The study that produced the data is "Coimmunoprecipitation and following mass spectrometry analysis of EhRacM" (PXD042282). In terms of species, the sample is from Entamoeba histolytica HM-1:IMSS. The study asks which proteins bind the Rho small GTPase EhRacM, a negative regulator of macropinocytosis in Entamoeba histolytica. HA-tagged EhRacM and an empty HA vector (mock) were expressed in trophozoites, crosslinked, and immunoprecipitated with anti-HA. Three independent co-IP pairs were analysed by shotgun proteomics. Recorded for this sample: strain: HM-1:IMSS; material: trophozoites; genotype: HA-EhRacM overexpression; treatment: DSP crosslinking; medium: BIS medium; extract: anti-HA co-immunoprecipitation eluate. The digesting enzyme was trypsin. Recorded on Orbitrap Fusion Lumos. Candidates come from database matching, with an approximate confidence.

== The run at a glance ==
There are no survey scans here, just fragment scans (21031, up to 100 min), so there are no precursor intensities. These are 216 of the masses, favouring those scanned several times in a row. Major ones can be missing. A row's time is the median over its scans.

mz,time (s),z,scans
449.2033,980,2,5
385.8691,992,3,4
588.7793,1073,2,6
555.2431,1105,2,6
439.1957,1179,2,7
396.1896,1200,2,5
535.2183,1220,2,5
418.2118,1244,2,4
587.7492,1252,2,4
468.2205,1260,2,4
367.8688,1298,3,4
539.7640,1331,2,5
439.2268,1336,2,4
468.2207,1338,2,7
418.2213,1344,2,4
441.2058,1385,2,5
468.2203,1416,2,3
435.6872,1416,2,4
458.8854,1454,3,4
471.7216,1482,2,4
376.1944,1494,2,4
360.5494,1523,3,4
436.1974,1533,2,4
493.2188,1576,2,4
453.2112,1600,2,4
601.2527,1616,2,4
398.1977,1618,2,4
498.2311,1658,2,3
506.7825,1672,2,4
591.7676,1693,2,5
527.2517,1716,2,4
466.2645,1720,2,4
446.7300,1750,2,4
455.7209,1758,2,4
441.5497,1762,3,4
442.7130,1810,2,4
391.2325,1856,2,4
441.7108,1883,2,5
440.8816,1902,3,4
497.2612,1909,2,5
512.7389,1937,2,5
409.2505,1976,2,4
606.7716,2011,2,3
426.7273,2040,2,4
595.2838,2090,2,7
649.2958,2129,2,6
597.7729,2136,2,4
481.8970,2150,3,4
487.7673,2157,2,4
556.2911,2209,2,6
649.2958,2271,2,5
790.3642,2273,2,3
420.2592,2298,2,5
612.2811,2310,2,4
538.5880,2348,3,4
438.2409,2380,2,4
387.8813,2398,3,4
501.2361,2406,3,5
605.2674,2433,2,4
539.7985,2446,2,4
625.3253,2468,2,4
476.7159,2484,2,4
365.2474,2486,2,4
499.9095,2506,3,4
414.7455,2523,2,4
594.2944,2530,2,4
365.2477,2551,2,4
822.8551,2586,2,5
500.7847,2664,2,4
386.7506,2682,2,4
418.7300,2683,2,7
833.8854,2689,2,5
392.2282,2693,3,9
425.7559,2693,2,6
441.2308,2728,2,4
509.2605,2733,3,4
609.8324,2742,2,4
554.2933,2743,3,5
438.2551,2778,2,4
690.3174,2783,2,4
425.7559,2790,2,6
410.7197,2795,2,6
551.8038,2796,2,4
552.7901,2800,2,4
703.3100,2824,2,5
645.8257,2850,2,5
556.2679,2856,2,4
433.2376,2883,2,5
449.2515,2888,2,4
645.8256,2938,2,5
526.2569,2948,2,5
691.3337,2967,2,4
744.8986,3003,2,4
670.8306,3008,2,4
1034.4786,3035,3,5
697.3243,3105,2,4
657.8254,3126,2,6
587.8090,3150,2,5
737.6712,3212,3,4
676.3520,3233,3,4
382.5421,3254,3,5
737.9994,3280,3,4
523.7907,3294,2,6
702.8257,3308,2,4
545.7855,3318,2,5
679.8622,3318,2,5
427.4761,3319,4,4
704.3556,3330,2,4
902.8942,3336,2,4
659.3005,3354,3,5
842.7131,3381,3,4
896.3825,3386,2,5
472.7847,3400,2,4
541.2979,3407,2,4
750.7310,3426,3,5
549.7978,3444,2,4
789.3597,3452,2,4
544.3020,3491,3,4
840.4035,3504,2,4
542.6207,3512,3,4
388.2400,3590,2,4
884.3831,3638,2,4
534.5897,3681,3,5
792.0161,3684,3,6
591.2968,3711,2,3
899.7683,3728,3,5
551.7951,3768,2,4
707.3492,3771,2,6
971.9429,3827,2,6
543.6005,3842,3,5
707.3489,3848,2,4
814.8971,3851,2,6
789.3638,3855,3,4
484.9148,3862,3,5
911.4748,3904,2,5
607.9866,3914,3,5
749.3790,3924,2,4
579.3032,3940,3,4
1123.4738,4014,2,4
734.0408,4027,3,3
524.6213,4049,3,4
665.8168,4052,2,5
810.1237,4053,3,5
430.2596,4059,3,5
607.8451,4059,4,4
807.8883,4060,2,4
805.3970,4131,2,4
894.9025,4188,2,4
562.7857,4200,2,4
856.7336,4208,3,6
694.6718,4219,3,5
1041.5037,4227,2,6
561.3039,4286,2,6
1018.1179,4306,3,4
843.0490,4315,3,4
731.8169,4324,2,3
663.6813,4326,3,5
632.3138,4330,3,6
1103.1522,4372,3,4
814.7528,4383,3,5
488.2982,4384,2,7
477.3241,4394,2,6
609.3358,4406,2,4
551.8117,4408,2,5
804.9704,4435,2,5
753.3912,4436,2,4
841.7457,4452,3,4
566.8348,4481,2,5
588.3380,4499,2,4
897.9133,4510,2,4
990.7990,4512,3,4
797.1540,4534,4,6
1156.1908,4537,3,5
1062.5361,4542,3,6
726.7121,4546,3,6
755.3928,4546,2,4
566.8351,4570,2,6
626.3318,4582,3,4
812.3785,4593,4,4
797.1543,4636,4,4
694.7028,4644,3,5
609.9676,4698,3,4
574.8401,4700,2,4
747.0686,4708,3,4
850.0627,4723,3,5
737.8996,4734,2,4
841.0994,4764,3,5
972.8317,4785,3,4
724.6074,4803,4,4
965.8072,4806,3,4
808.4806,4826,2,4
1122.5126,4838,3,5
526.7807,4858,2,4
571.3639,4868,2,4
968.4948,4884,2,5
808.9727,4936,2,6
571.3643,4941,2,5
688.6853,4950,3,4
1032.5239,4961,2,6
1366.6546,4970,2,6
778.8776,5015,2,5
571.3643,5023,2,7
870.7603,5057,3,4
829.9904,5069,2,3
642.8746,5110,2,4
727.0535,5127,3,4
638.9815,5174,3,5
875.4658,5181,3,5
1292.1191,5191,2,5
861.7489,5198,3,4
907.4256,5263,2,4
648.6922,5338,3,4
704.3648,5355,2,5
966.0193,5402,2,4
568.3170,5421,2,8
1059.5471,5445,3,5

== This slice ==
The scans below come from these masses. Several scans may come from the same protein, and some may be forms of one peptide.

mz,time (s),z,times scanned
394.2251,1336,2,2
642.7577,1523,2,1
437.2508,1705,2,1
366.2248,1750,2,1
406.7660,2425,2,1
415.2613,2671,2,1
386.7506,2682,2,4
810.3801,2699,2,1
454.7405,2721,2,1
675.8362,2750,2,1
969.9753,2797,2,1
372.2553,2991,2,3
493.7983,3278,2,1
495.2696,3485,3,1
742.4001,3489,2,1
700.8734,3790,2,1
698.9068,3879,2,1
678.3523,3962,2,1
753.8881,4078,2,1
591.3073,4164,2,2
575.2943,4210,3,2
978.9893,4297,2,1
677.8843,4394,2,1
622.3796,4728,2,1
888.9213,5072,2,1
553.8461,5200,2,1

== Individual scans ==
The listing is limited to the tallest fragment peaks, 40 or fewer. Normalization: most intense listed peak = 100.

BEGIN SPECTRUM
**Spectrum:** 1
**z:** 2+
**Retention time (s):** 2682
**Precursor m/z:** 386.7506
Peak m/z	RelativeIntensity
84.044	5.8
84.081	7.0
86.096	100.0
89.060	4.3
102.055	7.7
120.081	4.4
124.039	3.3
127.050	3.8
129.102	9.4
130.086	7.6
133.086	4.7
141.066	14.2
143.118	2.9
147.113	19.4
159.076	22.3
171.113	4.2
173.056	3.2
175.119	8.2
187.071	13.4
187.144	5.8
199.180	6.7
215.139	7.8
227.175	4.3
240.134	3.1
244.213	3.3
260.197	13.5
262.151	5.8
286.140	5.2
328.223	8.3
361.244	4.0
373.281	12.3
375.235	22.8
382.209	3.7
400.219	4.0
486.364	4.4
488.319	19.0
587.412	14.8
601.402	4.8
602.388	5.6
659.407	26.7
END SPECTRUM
Proposed peptides:
  IGTQLLK, 60%
  LGLQTIK, 20%
The evidence is split between these peptides.
Fragment matches for the leading candidate: 86.096 (imm. L/I); 659.407 (y6); 159.076 (int(GT)); 147.113 (y1); 141.066 (int(GT-H2O)); 260.197 (y2); 373.281 (y3); 129.102 (y1-H2O); 130.086 (y1-NH3); 84.081 (imm. K-NH3); 199.180 (int(LL-CO)); 84.044 (imm. Q-NH3); 602.388 (y5); 227.175 (int(LL)); 171.113 (b2); 400.219 (b4); 382.209 (b4-H2O); 143.118 (a2)

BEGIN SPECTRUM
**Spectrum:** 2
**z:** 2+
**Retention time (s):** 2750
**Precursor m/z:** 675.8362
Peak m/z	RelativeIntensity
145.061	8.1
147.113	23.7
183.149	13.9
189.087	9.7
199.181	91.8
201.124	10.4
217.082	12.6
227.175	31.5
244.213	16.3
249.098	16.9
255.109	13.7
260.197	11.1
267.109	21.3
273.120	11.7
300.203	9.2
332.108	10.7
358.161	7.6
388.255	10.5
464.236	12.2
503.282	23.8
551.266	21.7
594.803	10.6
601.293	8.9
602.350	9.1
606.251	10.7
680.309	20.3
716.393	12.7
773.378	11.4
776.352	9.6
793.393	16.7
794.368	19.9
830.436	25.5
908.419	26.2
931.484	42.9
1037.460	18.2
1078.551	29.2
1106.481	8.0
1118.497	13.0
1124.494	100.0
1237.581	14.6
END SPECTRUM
Proposed peptides:
  LLSEDIESSTEK, 99%
Fragment matches: 1124.494 (y10); 199.181 (a2); 227.175 (b2); 908.419 (y8); 147.113 (y1); 551.266 (y5); 680.309 (y6); 1037.460 (y9); 793.393 (y7); 1237.581 (y11); 217.082 (int(SE)); 464.236 (y4); 332.108 (int(SED)); 201.124 (int(LS)); 189.087 (int(ST)); 1106.481 (y10-H2O); 358.161 (int(EDI))
Probably mixed in: GSQFTNNVDQLK/2 at m/z 675.84, with 145.061 (b2); 260.197 (y2); 273.120 (b3); 388.255 (y3); 503.282 (y4); 602.350 (y5); 716.393 (y6); 830.436 (y7); 931.484 (y8); 1078.551 (y9)

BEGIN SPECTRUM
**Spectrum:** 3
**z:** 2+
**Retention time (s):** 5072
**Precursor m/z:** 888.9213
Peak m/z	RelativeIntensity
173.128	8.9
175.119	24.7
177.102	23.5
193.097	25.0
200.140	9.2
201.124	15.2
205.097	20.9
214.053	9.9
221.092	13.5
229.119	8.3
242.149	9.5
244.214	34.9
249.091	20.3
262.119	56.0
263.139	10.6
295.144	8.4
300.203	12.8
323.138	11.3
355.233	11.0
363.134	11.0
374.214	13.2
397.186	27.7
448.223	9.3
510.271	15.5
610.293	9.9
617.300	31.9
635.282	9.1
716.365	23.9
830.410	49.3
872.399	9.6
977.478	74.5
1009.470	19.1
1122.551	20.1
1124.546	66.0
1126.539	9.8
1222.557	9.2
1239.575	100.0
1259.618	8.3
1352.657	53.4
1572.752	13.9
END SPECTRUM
Proposed peptides:
  GFGYLDFFNVNEAQR, 99%
Fragment matches: 1239.575 (y10); 977.478 (y8); 1124.546 (y9); 262.119 (b3); 1352.657 (y11); 830.410 (y7); 617.300 (y5); 193.097 (int(GY-CO)); 175.119 (y1); 716.365 (y6); 177.102 (a2); 205.097 (b2); 201.124 (int(LD-CO)); 1572.752 (y13); 221.092 (int(GY)); 374.214 (y3); 1222.557 (y10-NH3); 635.282 (b6-H2O); 295.144 (int(FF)); 229.119 (int(LD))

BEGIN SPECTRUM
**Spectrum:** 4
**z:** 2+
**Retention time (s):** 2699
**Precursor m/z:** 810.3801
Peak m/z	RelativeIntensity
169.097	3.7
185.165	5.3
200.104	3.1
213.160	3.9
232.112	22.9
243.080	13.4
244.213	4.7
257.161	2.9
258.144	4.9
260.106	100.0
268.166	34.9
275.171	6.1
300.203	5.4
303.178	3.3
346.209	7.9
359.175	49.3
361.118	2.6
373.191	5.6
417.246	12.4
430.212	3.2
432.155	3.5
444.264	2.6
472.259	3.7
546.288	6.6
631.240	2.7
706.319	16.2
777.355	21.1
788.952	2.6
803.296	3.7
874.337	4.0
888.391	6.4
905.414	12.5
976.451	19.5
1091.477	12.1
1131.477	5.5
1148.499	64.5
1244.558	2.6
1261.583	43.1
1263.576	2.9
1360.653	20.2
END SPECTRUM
Proposed peptides:
  VC[Carbamidomethyl]VLGDAQAC[Carbamidomethyl]EAAQK, 99%
Fragment matches: 260.106 (b2); 1148.499 (y11); 359.175 (b3); 1261.583 (y12); 232.112 (a2); 777.355 (y7); 1360.653 (y13); 976.451 (y9); 706.319 (y6); 905.414 (y8); 417.246 (y4); 1091.477 (y10); 346.209 (y3); 546.288 (y5); 888.391 (y8-NH3); 275.171 (y2); 373.191 (int(C[Carbamidomethyl]VL)); 1131.477 (y11-NH3); 185.165 (int(VL-CO)); 258.144 (y2-NH3); 213.160 (int(VL)); 472.259 (b4); 432.155 (int(AC[Carbamidomethyl]EA)); 430.212 (int(C[Carbamidomethyl]VLG)); 200.104 (int(AQ)); 257.161 (y2-H2O); 1244.558 (y12-NH3); 361.118 (int(AC[Carbamidomethyl]E)); 444.264 (a4)

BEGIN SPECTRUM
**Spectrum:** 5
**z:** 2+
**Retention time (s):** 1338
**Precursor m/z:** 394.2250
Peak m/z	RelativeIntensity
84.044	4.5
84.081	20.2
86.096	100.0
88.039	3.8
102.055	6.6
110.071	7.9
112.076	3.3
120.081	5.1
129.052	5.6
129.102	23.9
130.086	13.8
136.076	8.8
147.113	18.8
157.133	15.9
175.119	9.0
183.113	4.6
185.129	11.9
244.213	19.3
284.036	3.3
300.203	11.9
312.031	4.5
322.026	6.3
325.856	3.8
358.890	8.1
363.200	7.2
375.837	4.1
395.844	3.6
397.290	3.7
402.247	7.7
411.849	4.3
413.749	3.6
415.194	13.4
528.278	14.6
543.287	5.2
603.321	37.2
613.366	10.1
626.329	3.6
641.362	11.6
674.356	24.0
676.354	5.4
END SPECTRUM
Proposed peptides:
  LASNINR, 90%
Fragment matches: 86.096 (imm. L/I); 603.321 (y5); 674.356 (y6); 157.133 (a2); 185.129 (b2); 175.119 (y1); 402.247 (y3)

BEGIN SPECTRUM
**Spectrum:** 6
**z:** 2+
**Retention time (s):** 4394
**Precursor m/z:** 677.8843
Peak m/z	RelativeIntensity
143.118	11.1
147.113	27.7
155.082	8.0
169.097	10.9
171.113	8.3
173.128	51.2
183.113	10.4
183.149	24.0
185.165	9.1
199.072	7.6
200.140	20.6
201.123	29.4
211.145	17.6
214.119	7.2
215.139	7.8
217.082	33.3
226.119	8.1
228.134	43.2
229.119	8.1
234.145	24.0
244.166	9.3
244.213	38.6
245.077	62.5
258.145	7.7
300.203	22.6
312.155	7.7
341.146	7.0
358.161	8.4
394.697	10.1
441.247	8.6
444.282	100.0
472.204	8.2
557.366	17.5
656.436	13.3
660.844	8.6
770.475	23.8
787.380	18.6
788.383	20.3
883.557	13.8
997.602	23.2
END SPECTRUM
Proposed peptides:
  DEINLNVLPLSK, 99%
Fragment matches: 444.282 (y4); 245.077 (b2); 173.128 (int(LS-CO)); 228.134 (int(IN)); 217.082 (a2); 201.123 (int(LS)); 147.113 (y1); 183.149 (int(LP-CO)); 234.145 (y2); 770.475 (y7); 997.602 (y9); 200.140 (int(IN-CO)); 211.145 (int(LP)); 557.366 (y5); 883.557 (y8); 656.436 (y6); 183.113 (int(LS-H2O)); 441.247 (int(NLNV)); 358.161 (b3); 472.204 (b4); 214.119 (int(NV))

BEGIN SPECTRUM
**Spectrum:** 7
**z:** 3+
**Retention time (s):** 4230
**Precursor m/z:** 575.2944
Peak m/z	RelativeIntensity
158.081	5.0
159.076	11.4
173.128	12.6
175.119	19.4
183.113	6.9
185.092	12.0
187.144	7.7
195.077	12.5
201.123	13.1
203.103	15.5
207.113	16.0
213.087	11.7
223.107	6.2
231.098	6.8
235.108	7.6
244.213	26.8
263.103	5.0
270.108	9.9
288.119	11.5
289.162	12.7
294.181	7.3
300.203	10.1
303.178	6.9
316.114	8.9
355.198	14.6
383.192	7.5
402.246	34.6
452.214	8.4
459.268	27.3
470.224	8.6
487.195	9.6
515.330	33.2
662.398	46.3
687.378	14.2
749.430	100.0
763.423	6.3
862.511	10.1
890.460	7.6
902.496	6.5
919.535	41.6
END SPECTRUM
Proposed peptides:
  ISLKDFEGM[Oxidation]IDGVAGR, 90%
Fragment matches: 402.246 (y4); 459.268 (y5); 175.119 (y1); 687.378 (y7); 201.123 (b2); 173.128 (a2); 890.460 (b8); 183.113 (b2-H2O); 303.178 (y3)

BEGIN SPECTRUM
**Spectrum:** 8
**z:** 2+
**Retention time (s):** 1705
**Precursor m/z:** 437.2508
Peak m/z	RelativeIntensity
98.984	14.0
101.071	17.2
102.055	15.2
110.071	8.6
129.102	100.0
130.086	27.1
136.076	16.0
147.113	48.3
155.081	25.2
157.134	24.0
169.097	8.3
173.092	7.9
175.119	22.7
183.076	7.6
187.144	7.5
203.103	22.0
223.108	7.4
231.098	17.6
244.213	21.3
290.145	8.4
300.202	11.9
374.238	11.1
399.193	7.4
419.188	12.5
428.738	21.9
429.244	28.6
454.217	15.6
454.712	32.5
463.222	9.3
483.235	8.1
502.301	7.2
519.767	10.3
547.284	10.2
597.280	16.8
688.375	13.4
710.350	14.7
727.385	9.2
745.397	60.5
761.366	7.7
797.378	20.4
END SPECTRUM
Proposed peptides:
  KGWQNIK, 99%
Fragment matches: 129.102 (y1-H2O); 745.397 (y6); 147.113 (y1); 130.086 (y1-NH3); 428.738 (p-NH3^2+); 101.071 (imm. Q); 597.280 (b5-NH3); 688.375 (y5); 374.238 (y3); 727.385 (b6); 169.097 (b2-NH3); 483.235 (b4-NH3); 502.301 (y4)

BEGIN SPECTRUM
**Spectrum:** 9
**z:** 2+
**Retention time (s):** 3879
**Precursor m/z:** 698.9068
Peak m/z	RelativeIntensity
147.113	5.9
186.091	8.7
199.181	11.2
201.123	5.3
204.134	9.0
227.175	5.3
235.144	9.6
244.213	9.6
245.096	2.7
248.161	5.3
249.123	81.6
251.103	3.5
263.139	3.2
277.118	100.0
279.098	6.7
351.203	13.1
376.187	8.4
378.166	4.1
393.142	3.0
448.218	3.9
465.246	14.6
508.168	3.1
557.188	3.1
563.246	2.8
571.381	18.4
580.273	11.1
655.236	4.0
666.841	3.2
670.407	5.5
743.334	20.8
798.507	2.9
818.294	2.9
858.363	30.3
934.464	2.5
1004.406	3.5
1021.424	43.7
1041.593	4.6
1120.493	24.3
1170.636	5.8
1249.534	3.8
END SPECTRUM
Proposed peptides:
  ILENENIPLITK, 90%
Fragment matches: 571.381 (y5); 199.181 (a2); 147.113 (y1); 1170.636 (y10); 227.175 (b2); 248.161 (y2); 1041.593 (y9); 798.507 (y7)
Probably mixed in: FEVYDYDNFGK/2 at m/z 698.81, with 204.134 (y2); 277.118 (b2); 351.203 (y3); 376.187 (b3); 465.246 (y4); 580.273 (y5); 743.334 (y6); 858.363 (y7); 1021.424 (y8); 1120.493 (y9); 1249.534 (y10)

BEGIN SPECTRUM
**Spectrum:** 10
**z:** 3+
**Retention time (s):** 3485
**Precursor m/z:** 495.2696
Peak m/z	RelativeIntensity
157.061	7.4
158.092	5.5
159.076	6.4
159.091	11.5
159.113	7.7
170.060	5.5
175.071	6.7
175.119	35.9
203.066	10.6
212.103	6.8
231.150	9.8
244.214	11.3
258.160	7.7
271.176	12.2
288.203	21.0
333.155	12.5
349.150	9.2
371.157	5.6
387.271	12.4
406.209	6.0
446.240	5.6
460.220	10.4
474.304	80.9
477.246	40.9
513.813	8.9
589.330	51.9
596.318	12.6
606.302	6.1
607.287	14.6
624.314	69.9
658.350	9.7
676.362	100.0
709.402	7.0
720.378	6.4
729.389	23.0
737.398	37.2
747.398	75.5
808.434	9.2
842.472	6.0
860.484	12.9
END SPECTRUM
Proposed peptides:
  KYNAFLASDSVLR, 99%
Fragment matches: 676.362 (y6); 474.304 (y4); 747.398 (y7); 624.314 (b5); 589.330 (y5); 477.246 (b4); 737.398 (b6); 175.119 (y1); 729.389 (y7-H2O); 288.203 (y2); 607.287 (b5-NH3); 860.484 (y8); 596.318 (a5); 333.155 (int(NAF)); 387.271 (y3); 271.176 (y2-NH3); 203.066 (int(SD)); 460.220 (b4-NH3); 658.350 (y6-H2O); 808.434 (b7); 349.150 (int(YNA)); 709.402 (a6); 175.071 (int(SD-CO)); 159.076 (int(AS)); 720.378 (b6-NH3); 606.302 (b5-H2O); 406.209 (b3); 842.472 (y8-H2O); 446.240 (int(NAFL)); 158.092 (y1-NH3)

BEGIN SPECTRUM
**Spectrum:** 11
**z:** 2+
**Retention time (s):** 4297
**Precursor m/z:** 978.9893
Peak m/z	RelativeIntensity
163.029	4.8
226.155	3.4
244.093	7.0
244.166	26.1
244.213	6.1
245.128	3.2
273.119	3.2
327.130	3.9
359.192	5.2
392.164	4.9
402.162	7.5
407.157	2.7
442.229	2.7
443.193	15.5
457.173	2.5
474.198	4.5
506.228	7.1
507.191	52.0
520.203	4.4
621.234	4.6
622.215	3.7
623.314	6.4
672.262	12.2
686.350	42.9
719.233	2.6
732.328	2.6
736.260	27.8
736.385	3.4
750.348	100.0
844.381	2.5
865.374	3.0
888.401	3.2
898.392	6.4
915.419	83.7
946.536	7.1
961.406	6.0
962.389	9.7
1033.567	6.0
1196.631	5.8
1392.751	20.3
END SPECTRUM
Proposed peptides:
  SANEYPVYSPIISFNQK, 90%
Fragment matches: 1392.751 (y12); 402.162 (b4); 946.536 (y8); 623.314 (y5); 1033.567 (y9); 1196.631 (y10); 273.119 (b3)

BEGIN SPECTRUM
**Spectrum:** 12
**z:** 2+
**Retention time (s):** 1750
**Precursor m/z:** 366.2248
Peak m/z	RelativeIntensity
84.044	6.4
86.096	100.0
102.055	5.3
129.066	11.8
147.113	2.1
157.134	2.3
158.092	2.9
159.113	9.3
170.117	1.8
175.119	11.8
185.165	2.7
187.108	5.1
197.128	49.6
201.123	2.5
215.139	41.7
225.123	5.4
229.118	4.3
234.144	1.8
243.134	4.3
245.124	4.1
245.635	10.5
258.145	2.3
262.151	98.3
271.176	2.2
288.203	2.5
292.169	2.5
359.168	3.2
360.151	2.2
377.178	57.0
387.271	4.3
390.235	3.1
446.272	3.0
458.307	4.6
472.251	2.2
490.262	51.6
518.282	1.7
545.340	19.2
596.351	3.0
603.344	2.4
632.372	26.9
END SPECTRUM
Proposed peptides:
  VSSAVLR, 70%
  VSSAVIR, 30%
I/L variants: identical fragment masses.
Fragment matches for the leading candidate: 86.096 (imm. L/I); 632.372 (y6); 545.340 (y5); 175.119 (y1); 159.113 (a2); 187.108 (b2); 458.307 (y4); 387.271 (y3); 158.092 (y1-NH3); 288.203 (y2); 258.145 (int(SAV)); 271.176 (y2-NH3)

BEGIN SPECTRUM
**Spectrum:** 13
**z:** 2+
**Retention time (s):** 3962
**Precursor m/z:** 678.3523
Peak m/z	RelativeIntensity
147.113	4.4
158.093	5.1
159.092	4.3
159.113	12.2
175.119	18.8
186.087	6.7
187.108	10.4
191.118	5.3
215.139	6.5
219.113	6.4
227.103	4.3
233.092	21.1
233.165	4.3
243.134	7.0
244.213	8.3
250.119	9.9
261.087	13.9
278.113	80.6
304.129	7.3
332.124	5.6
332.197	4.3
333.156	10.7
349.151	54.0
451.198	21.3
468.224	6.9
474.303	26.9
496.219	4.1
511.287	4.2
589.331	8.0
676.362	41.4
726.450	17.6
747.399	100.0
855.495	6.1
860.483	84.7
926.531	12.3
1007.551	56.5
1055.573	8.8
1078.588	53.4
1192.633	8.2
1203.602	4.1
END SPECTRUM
Compared with scan 10, the neutral mass is about 128.10 Da lighter. The peaks in common include scan 10's y1, y4, y5, y6, y7 and y8. Shifted by that mass: that scan's b3 to 278.113 (b2 here), b4 to 349.151 (b3 here), b5 to 496.219 (b4 here).
Proposed peptides:
  YNAFLASDSVLR, 99%
Fragment matches: 747.399 (y7); 860.483 (y8); 278.113 (b2); 1007.551 (y9); 349.151 (b3); 1078.588 (y10); 676.362 (y6); 474.303 (y4); 175.119 (y1); 261.087 (b2-NH3); 333.156 (int(NAF)); 250.119 (a2); 1192.633 (y11); 589.331 (y5); 468.224 (a4); 186.087 (int(NA)); 219.113 (int(AF)); 332.124 (b3-NH3); 191.118 (int(AF-CO)); 158.093 (y1-NH3); 332.197 (int(AFL)); 496.219 (b4)
Probably mixed in: SVLEAEPELVIR/2 at m/z 677.88, with 187.108 (b2); 726.450 (y6); 855.495 (y7); 926.531 (y8); 1055.573 (y9)

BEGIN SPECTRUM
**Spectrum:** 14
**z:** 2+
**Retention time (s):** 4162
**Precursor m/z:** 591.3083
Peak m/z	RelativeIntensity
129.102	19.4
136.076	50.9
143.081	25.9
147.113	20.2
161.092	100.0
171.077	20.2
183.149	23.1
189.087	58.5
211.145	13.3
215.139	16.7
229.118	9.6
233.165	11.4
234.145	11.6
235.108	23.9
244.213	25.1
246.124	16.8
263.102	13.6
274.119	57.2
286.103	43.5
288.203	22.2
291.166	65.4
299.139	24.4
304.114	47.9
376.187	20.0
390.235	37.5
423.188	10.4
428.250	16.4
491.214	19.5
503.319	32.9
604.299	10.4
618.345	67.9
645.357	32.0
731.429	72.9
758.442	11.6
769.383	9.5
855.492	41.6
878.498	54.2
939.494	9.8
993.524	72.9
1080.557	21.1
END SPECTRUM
Proposed peptides:
  TSDFLDLVGSK, 99%
Fragment matches: 161.092 (a2); 731.429 (y7); 993.524 (y9); 618.345 (y6); 291.166 (y3); 189.087 (b2); 878.498 (y8); 304.114 (b3); 286.103 (b3-H2O); 390.235 (y4); 503.319 (y5); 235.108 (int(DF-CO)); 1080.557 (y10); 171.077 (b2-H2O); 147.113 (y1); 376.187 (int(DFL)); 491.214 (int(DFLD)); 129.102 (y1-H2O); 263.102 (int(DF)); 234.145 (y2); 229.118 (int(LD))

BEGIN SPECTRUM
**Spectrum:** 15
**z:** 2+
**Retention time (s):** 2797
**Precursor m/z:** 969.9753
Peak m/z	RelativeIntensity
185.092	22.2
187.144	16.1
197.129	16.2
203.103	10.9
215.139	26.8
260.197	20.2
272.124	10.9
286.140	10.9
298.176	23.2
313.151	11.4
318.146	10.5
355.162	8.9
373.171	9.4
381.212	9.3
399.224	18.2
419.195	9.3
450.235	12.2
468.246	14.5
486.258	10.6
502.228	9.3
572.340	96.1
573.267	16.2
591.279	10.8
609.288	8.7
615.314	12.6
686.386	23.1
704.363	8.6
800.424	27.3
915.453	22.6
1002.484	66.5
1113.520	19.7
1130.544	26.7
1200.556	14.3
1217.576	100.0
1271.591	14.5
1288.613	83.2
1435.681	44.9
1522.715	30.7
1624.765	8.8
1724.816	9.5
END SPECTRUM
Proposed peptides:
  ITTTSFASQSDNNPSQIK, 99%
Fragment matches: 1217.576 (y11); 572.340 (y5); 1288.613 (y12); 1002.484 (y9); 1435.681 (y13); 1522.715 (y14); 800.424 (y7); 215.139 (b2); 1130.544 (y10); 298.176 (b3-H2O); 686.386 (y6); 915.453 (y8); 185.092 (int(PS)); 260.197 (y2); 1113.520 (y10-NH3); 399.224 (b4-H2O); 197.129 (b2-H2O); 187.144 (a2); 1271.591 (y12-NH3); 1200.556 (y11-NH3); 313.151 (int(PSQ)); 203.103 (int(TT)); 486.258 (b5-H2O); 1724.816 (y16); 609.288 (y11^2+); 704.363 (b7-H2O)

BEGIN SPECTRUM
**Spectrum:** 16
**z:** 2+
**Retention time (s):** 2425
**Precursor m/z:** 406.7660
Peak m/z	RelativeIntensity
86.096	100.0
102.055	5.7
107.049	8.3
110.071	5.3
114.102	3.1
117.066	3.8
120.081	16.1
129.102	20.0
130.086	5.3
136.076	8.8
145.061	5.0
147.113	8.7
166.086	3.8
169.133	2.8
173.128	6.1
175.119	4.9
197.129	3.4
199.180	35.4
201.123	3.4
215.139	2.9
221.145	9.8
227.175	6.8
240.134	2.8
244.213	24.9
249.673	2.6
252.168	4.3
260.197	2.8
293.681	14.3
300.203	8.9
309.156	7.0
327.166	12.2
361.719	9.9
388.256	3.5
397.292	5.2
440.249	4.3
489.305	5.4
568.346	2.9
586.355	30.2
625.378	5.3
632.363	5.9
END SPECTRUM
Proposed peptides:
  IIPTQIK, 98%
Fragment matches: 86.096 (imm. L/I); 199.180 (a2); 586.355 (y5); 129.102 (y1-H2O); 293.681 (y5^2+); 327.166 (int(PTQ)); 147.113 (y1); 309.156 (int(PTQ-H2O)); 227.175 (b2); 489.305 (y4); 130.086 (y1-NH3); 440.249 (int(IPTQ)); 388.256 (y3); 568.346 (y5-H2O); 260.197 (y2)

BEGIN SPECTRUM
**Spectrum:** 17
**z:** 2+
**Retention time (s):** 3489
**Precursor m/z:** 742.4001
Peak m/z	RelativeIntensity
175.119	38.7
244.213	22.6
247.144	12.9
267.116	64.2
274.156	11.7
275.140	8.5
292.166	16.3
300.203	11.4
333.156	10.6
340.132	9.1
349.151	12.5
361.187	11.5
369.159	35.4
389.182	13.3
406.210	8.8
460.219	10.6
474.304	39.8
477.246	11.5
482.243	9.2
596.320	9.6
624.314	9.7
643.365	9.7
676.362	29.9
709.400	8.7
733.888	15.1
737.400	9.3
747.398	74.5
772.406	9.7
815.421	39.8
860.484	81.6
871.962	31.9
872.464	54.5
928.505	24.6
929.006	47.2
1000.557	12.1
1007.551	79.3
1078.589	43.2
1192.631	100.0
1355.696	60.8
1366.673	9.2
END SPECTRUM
Same neutral mass as scan 10, in a different charge state and at about the same time. Shared peaks include scan 10's b4, b5, b6, y1, y4, y6, y7 and y8.
Proposed peptides:
  KYNAFLASDSVLR, 99%
Fragment matches: 1192.631 (y11); 860.484 (y8); 1007.551 (y9); 747.398 (y7); 1355.696 (y12); 1078.589 (y10); 474.304 (y4); 175.119 (y1); 676.362 (y6); 292.166 (b2); 733.888 (p-NH3^2+); 389.182 (b3-NH3); 349.151 (int(YNA)); 274.156 (b2-H2O); 477.246 (b4); 333.156 (int(NAF)); 460.219 (b4-NH3); 624.314 (b5); 596.320 (a5); 737.400 (b6); 406.210 (b3); 709.400 (a6); 275.140 (b2-NH3)

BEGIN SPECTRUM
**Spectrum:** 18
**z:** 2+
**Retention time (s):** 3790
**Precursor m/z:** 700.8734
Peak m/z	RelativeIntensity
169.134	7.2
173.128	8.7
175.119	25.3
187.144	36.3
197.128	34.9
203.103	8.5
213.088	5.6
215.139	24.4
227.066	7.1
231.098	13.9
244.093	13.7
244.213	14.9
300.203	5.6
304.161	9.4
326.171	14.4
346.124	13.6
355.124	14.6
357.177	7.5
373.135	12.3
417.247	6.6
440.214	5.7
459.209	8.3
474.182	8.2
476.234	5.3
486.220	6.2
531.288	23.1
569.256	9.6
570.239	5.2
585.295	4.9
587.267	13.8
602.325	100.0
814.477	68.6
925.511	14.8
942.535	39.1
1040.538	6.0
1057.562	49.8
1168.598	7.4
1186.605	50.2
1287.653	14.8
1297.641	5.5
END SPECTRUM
Proposed peptides:
  LTEDQLVANIER, 99%
Fragment matches: 602.325 (y5); 814.477 (y7); 1186.605 (y10); 1057.562 (y9); 942.535 (y8); 187.144 (a2); 197.128 (b2-H2O); 175.119 (y1); 215.139 (b2); 531.288 (y4); 925.511 (y8-NH3); 1287.653 (y11); 355.124 (int(EDQ-H2O)); 326.171 (b3-H2O); 231.098 (int(TE)); 587.267 (b5); 244.093 (int(DQ)); 346.124 (int(TED)); 373.135 (int(EDQ)); 569.256 (b5-H2O); 304.161 (y2); 203.103 (int(TE-CO)); 459.209 (b4); 474.182 (int(TEDQ)); 357.177 (int(DQL)); 1168.598 (y10-H2O); 417.247 (y3); 486.220 (int(EDQL)); 1040.538 (y9-NH3); 213.088 (int(TE-H2O)); 570.239 (b5-NH3); 585.295 (y5-NH3)

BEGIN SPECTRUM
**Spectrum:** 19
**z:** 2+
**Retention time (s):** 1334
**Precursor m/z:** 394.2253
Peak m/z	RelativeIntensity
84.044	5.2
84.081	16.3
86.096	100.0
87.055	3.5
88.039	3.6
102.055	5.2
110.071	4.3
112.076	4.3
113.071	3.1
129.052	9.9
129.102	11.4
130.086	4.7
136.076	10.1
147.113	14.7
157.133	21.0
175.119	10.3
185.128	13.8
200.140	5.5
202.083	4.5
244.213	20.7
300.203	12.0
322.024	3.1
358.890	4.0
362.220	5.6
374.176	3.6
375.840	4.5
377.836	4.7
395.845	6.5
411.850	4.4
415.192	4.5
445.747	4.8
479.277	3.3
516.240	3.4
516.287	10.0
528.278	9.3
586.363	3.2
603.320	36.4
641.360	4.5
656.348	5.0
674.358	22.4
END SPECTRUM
The same precursor as scan 5 and at about the same time. The peaks in common include scan 5's b2, y1, y5 and y6.
Proposed peptides:
  LASNINR, 95%
Fragment matches: 86.096 (imm. L/I); 603.320 (y5); 674.358 (y6); 157.133 (a2); 185.128 (b2); 175.119 (y1); 516.287 (y4); 656.348 (y6-H2O); 202.083 (int(SN)); 87.055 (imm. N)

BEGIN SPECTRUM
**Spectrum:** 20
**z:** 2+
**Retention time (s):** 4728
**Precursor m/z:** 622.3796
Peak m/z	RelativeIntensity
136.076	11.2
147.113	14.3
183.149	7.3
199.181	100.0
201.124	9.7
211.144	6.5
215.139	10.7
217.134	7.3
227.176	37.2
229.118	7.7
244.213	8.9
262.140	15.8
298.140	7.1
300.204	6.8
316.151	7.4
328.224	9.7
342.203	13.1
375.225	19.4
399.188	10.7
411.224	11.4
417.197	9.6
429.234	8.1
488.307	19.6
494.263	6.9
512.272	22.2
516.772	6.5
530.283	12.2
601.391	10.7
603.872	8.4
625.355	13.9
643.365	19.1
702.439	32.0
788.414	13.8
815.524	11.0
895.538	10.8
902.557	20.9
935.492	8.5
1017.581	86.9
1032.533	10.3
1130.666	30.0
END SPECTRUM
Proposed peptides:
  ILDSITLLIDK, 99%
Fragment matches: 199.181 (a2); 1017.581 (y9); 227.176 (b2); 702.439 (y6); 1130.666 (y10); 902.557 (y8); 488.307 (y4); 375.225 (y3); 643.365 (b6); 262.140 (y2); 147.113 (y1); 625.355 (b6-H2O); 342.203 (b3); 411.224 (b4-H2O); 815.524 (y7); 601.391 (y5); 215.139 (int(IT)); 201.124 (int(SI)); 328.224 (int(ITL)); 417.197 (int(DSIT)); 429.234 (b4); 229.118 (int(LD)); 316.151 (int(LDS)); 298.140 (int(LDS-H2O))

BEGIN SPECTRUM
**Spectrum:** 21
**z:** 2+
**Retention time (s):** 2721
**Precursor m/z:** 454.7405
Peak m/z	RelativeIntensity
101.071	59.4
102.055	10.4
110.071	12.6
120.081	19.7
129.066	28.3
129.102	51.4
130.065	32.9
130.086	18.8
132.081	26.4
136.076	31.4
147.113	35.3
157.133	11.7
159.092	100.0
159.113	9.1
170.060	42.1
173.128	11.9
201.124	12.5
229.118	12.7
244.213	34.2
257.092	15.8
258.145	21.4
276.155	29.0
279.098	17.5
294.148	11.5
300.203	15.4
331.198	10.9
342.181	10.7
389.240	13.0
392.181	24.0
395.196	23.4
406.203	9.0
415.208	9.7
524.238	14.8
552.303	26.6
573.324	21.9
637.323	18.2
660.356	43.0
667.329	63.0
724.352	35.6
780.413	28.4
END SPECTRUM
Proposed peptides:
  GAIDYIEK, 99%
Fragment matches: 667.329 (y5); 101.071 (a2); 129.102 (y1-H2O); 147.113 (y1); 136.076 (imm. Y); 276.155 (y2); 780.413 (y6); 129.066 (b2); 552.303 (y4); 392.181 (int(IDY)); 258.145 (y2-H2O); 130.086 (y1-NH3); 389.240 (y3); 102.055 (imm. E)
Probably mixed in: WSLETM[Oxidation]K/2 at m/z 455.72, with 294.148 (y2); 395.196 (y3); 524.238 (y4); 637.323 (y5); 724.352 (y6)

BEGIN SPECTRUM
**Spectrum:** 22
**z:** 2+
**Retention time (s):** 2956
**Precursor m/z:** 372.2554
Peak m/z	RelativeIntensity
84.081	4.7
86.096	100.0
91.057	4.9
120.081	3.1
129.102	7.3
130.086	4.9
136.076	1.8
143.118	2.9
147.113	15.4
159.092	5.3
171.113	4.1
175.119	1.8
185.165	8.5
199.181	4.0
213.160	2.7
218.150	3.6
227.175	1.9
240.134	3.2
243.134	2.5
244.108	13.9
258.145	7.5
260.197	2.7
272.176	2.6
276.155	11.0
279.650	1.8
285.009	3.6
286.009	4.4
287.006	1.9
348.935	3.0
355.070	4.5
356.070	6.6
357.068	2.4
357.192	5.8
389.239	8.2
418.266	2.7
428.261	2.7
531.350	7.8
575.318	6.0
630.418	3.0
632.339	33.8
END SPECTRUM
Proposed peptides:
  IVISIAK, 95%
Fragment matches: 86.096 (imm. L/I); 147.113 (y1); 185.165 (a2); 531.350 (y5); 129.102 (y1-H2O); 130.086 (y1-NH3); 84.081 (imm. K-NH3); 218.150 (y2); 630.418 (y6); 418.266 (y4); 213.160 (b2)

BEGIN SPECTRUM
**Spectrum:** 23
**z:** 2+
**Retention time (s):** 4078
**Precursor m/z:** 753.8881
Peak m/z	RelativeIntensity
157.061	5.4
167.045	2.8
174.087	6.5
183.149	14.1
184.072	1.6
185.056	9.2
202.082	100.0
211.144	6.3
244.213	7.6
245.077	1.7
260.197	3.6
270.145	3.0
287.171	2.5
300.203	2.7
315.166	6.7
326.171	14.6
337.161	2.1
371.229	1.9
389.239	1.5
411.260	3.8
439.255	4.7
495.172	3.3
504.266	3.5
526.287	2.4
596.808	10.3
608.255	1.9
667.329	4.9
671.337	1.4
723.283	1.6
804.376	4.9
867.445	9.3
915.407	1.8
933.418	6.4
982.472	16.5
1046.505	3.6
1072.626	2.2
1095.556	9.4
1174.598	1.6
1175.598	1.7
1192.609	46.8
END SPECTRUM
Proposed peptides:
  SNIPLDISYDEIK, 99%
Fragment matches: 202.082 (b2); 1192.609 (y10); 982.472 (y8); 326.171 (int(PLD)); 183.149 (int(IP-CO)); 596.808 (y10^2+); 1095.556 (y9); 867.445 (y7); 185.056 (b2-NH3); 315.166 (b3); 174.087 (a2); 211.144 (int(IP)); 667.329 (y5); 439.255 (int(IPLD)); 260.197 (y2); 504.266 (y4); 495.172 (int(SYDE)); 287.171 (a3); 526.287 (int(PLDIS)); 371.229 (y3-H2O); 1175.598 (y10-H2O isotope); 245.077 (int(DE)); 184.072 (b2-H2O); 1174.598 (y10-H2O); 389.239 (y3)

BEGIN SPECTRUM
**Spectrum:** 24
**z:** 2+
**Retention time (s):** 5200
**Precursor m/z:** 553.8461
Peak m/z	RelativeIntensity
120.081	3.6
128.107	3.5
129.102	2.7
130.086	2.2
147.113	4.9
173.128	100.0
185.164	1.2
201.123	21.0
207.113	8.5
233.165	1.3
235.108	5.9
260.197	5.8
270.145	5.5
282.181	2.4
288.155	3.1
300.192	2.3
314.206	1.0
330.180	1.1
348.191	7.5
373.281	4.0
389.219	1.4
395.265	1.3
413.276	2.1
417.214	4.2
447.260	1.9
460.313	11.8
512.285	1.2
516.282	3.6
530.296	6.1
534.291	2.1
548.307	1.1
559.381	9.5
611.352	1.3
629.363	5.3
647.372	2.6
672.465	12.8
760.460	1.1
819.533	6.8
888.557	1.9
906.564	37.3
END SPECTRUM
Proposed peptides:
  SISFLVSLLK, 99%
Fragment matches: 173.128 (a2); 906.564 (y8); 201.123 (b2); 672.465 (y6); 460.313 (y4); 559.381 (y5); 207.113 (int(SF-CO)); 348.191 (int(ISF)); 819.533 (y7); 530.296 (b5-H2O); 235.108 (int(SF)); 260.197 (y2); 270.145 (b3-H2O); 629.363 (b6-H2O); 147.113 (y1); 417.214 (b4-H2O); 373.281 (y3); 120.081 (imm. F); 288.155 (b3); 129.102 (y1-H2O); 647.372 (b6); 282.181 (int(LVS-H2O)); 300.192 (int(LVS)); 130.086 (y1-NH3); 413.276 (int(LVSL)); 447.260 (int(SFLV)); 888.557 (y8-H2O); 548.307 (b5); 330.180 (int(ISF-H2O)); 314.206 (int(SLL))

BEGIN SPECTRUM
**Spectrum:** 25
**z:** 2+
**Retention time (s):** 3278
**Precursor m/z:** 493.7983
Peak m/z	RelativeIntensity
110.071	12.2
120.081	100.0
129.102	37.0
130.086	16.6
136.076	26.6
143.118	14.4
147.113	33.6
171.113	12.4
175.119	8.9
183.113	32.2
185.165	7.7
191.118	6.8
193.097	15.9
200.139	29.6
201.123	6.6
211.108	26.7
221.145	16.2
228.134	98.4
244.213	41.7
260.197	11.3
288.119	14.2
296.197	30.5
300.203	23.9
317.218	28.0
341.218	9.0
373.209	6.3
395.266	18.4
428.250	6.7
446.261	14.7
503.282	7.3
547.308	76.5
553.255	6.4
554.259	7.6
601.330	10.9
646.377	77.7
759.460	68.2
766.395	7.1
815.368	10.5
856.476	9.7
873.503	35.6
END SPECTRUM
Proposed peptides:
  LNIVTEGLK, 99%
Fragment matches: 228.134 (b2); 646.377 (y6); 547.308 (y5); 759.460 (y7); 129.102 (y1-H2O); 873.503 (y8); 147.113 (y1); 183.113 (int(VT-H2O)); 200.139 (a2); 317.218 (y3); 211.108 (b2-NH3); 130.086 (y1-NH3); 446.261 (y4); 143.118 (int(GL-CO)); 288.119 (int(TEG)); 171.113 (int(GL)); 260.197 (y2); 856.476 (y8-NH3); 341.218 (b3); 428.250 (y4-H2O); 201.123 (int(VT))

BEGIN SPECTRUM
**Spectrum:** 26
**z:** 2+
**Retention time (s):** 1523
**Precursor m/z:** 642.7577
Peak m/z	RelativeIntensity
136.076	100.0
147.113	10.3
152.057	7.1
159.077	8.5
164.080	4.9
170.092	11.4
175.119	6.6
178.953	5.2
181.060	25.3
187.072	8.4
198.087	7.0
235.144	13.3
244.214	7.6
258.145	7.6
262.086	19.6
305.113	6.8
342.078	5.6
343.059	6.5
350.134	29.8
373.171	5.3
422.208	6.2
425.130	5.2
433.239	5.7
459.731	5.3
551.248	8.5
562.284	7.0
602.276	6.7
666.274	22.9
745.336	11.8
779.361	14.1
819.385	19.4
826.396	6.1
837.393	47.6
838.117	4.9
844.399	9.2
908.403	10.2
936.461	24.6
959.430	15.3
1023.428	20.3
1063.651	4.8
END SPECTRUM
Proposed peptides:
  NM[Oxidation]DELDEM[Oxidation]QK, 99%
Fragment matches: 666.274 (y5); 1023.428 (y8); 262.086 (b2); 959.430 (y8-CH4SO); 779.361 (y6); 147.113 (y1); 908.403 (y7); 844.399 (y7-CH4SO); 551.248 (y4); 258.145 (y2-NH3); 198.087 (b2-CH4SO); 602.276 (y5-CH4SO); 422.208 (y3)

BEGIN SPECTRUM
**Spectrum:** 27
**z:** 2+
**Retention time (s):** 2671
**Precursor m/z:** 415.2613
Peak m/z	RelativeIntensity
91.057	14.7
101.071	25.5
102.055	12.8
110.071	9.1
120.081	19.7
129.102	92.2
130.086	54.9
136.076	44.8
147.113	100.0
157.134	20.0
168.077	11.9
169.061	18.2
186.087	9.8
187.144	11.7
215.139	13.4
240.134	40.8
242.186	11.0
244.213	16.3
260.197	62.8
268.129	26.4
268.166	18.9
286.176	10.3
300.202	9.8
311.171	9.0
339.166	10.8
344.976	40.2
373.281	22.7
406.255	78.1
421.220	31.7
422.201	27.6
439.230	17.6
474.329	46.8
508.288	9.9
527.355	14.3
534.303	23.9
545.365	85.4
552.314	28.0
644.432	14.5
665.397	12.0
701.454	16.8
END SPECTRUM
Proposed peptides:
  QGVATILK, 99%
Fragment matches: 147.113 (y1); 129.102 (y1-H2O); 545.365 (y5); 406.255 (p-H2O^2+); 260.197 (y2); 130.086 (y1-NH3); 474.329 (y4); 552.314 (b6-H2O); 268.129 (b3-NH3); 101.071 (a1); 373.281 (y3); 268.166 (int(ATI-H2O)); 169.061 (b2-NH3); 439.230 (b5-H2O); 701.454 (y7); 644.432 (y6); 527.355 (y5-H2O); 215.139 (int(TI)); 665.397 (b7-H2O); 168.077 (b2-H2O); 187.144 (int(TI-CO)); 242.186 (y2-H2O); 339.166 (b4-NH3); 286.176 (int(ATI)); 186.087 (b2)

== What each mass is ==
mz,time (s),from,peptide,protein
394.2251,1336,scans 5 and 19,LASNINR,AP5B1 C-terminal domain-containing protein (C4LUQ7)
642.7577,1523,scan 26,NM[Oxidation]DELDEM[Oxidation]QK,UEV domain-containing protein (C4M2B7)
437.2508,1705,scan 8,KGWQNIK,RPL10A
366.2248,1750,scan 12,VSSAVLR (I or L uncertain),RPL10A
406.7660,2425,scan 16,IIPTQIK,AP5B1 C-terminal domain-containing protein (C4LUQ7)
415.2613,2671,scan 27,QGVATILK,RPL10A
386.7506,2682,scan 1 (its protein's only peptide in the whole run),IGTQLLK (uncertain),"Acetyltransferase, GNAT family (C4M1M7), if the peptide is right (rests on one peptide)"
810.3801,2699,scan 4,VC[Carbamidomethyl]VLGDAQAC[Carbamidomethyl]EAAQK,RPL10A
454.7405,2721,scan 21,GAIDYIEK,AP5B1 C-terminal domain-containing protein (C4LUQ7)
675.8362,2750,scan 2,LLSEDIESSTEK,AP5B1 C-terminal domain-containing protein (C4LUQ7)
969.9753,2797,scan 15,ITTTSFASQSDNNPSQIK,AP5B1 C-terminal domain-containing protein (C4LUQ7)
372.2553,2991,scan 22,IVISIAK,AP5B1 C-terminal domain-containing protein (C4LUQ7)
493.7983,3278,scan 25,LNIVTEGLK,AP5B1 C-terminal domain-containing protein (C4LUQ7)
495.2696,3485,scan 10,KYNAFLASDSVLR,RPL10A
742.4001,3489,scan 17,KYNAFLASDSVLR,RPL10A
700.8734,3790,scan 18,LTEDQLVANIER,RPL10A
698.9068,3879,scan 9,ILENENIPLITK,AP5B1 C-terminal domain-containing protein (C4LUQ7)
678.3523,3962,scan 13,YNAFLASDSVLR,RPL10A
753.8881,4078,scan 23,SNIPLDISYDEIK,AP5B1 C-terminal domain-containing protein (C4LUQ7)
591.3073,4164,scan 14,TSDFLDLVGSK,AP5B1 C-terminal domain-containing protein (C4LUQ7)
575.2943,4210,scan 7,ISLKDFEGM[Oxidation]IDGVAGR,AP5B1 C-terminal domain-containing protein (C4LUQ7)
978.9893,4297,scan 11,SANEYPVYSPIISFNQK,AP5B1 C-terminal domain-containing protein (C4LUQ7)
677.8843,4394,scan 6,DEINLNVLPLSK,UEV domain-containing protein (C4M2B7)
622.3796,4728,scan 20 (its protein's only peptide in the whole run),ILDSITLLIDK,Rho-GAP domain-containing protein (C4LU44) (rests on one peptide)
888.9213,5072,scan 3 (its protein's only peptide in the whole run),GFGYLDFFNVNEAQR,"Zinc finger protein, putative (C4M7A6) (rests on one peptide)"
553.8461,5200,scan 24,SISFLVSLLK,RPL10A

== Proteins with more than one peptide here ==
- Scans 2, 5, 7, 9, 11, 14, 15, 16, 19, 21, 22, 23 and 25: 12 peptides of AP5B1 C-terminal domain-containing protein (EHI_023480, C4LUQ7). These scans cover residues 67-78, 177-184, 215-249, 513-519, 577-587, 598-604, 608-619, 635-650, 811-819, 856-868 and 904-910 of its 938 residues.
- Scans 4, 8, 10, 12, 13, 17, 18, 24 and 27: 8 peptides of Large ribosomal subunit protein uL1 (RPL10A, O15613). These scans cover residues 4-18, 62-76, 103-115 and 171-199 of its 214 residues.
- Scans 6 and 26: 2 peptides of UEV domain-containing protein (EHI_136480, C4M2B7). These scans cover residues 247-258 and 266-275 of its 307 residues.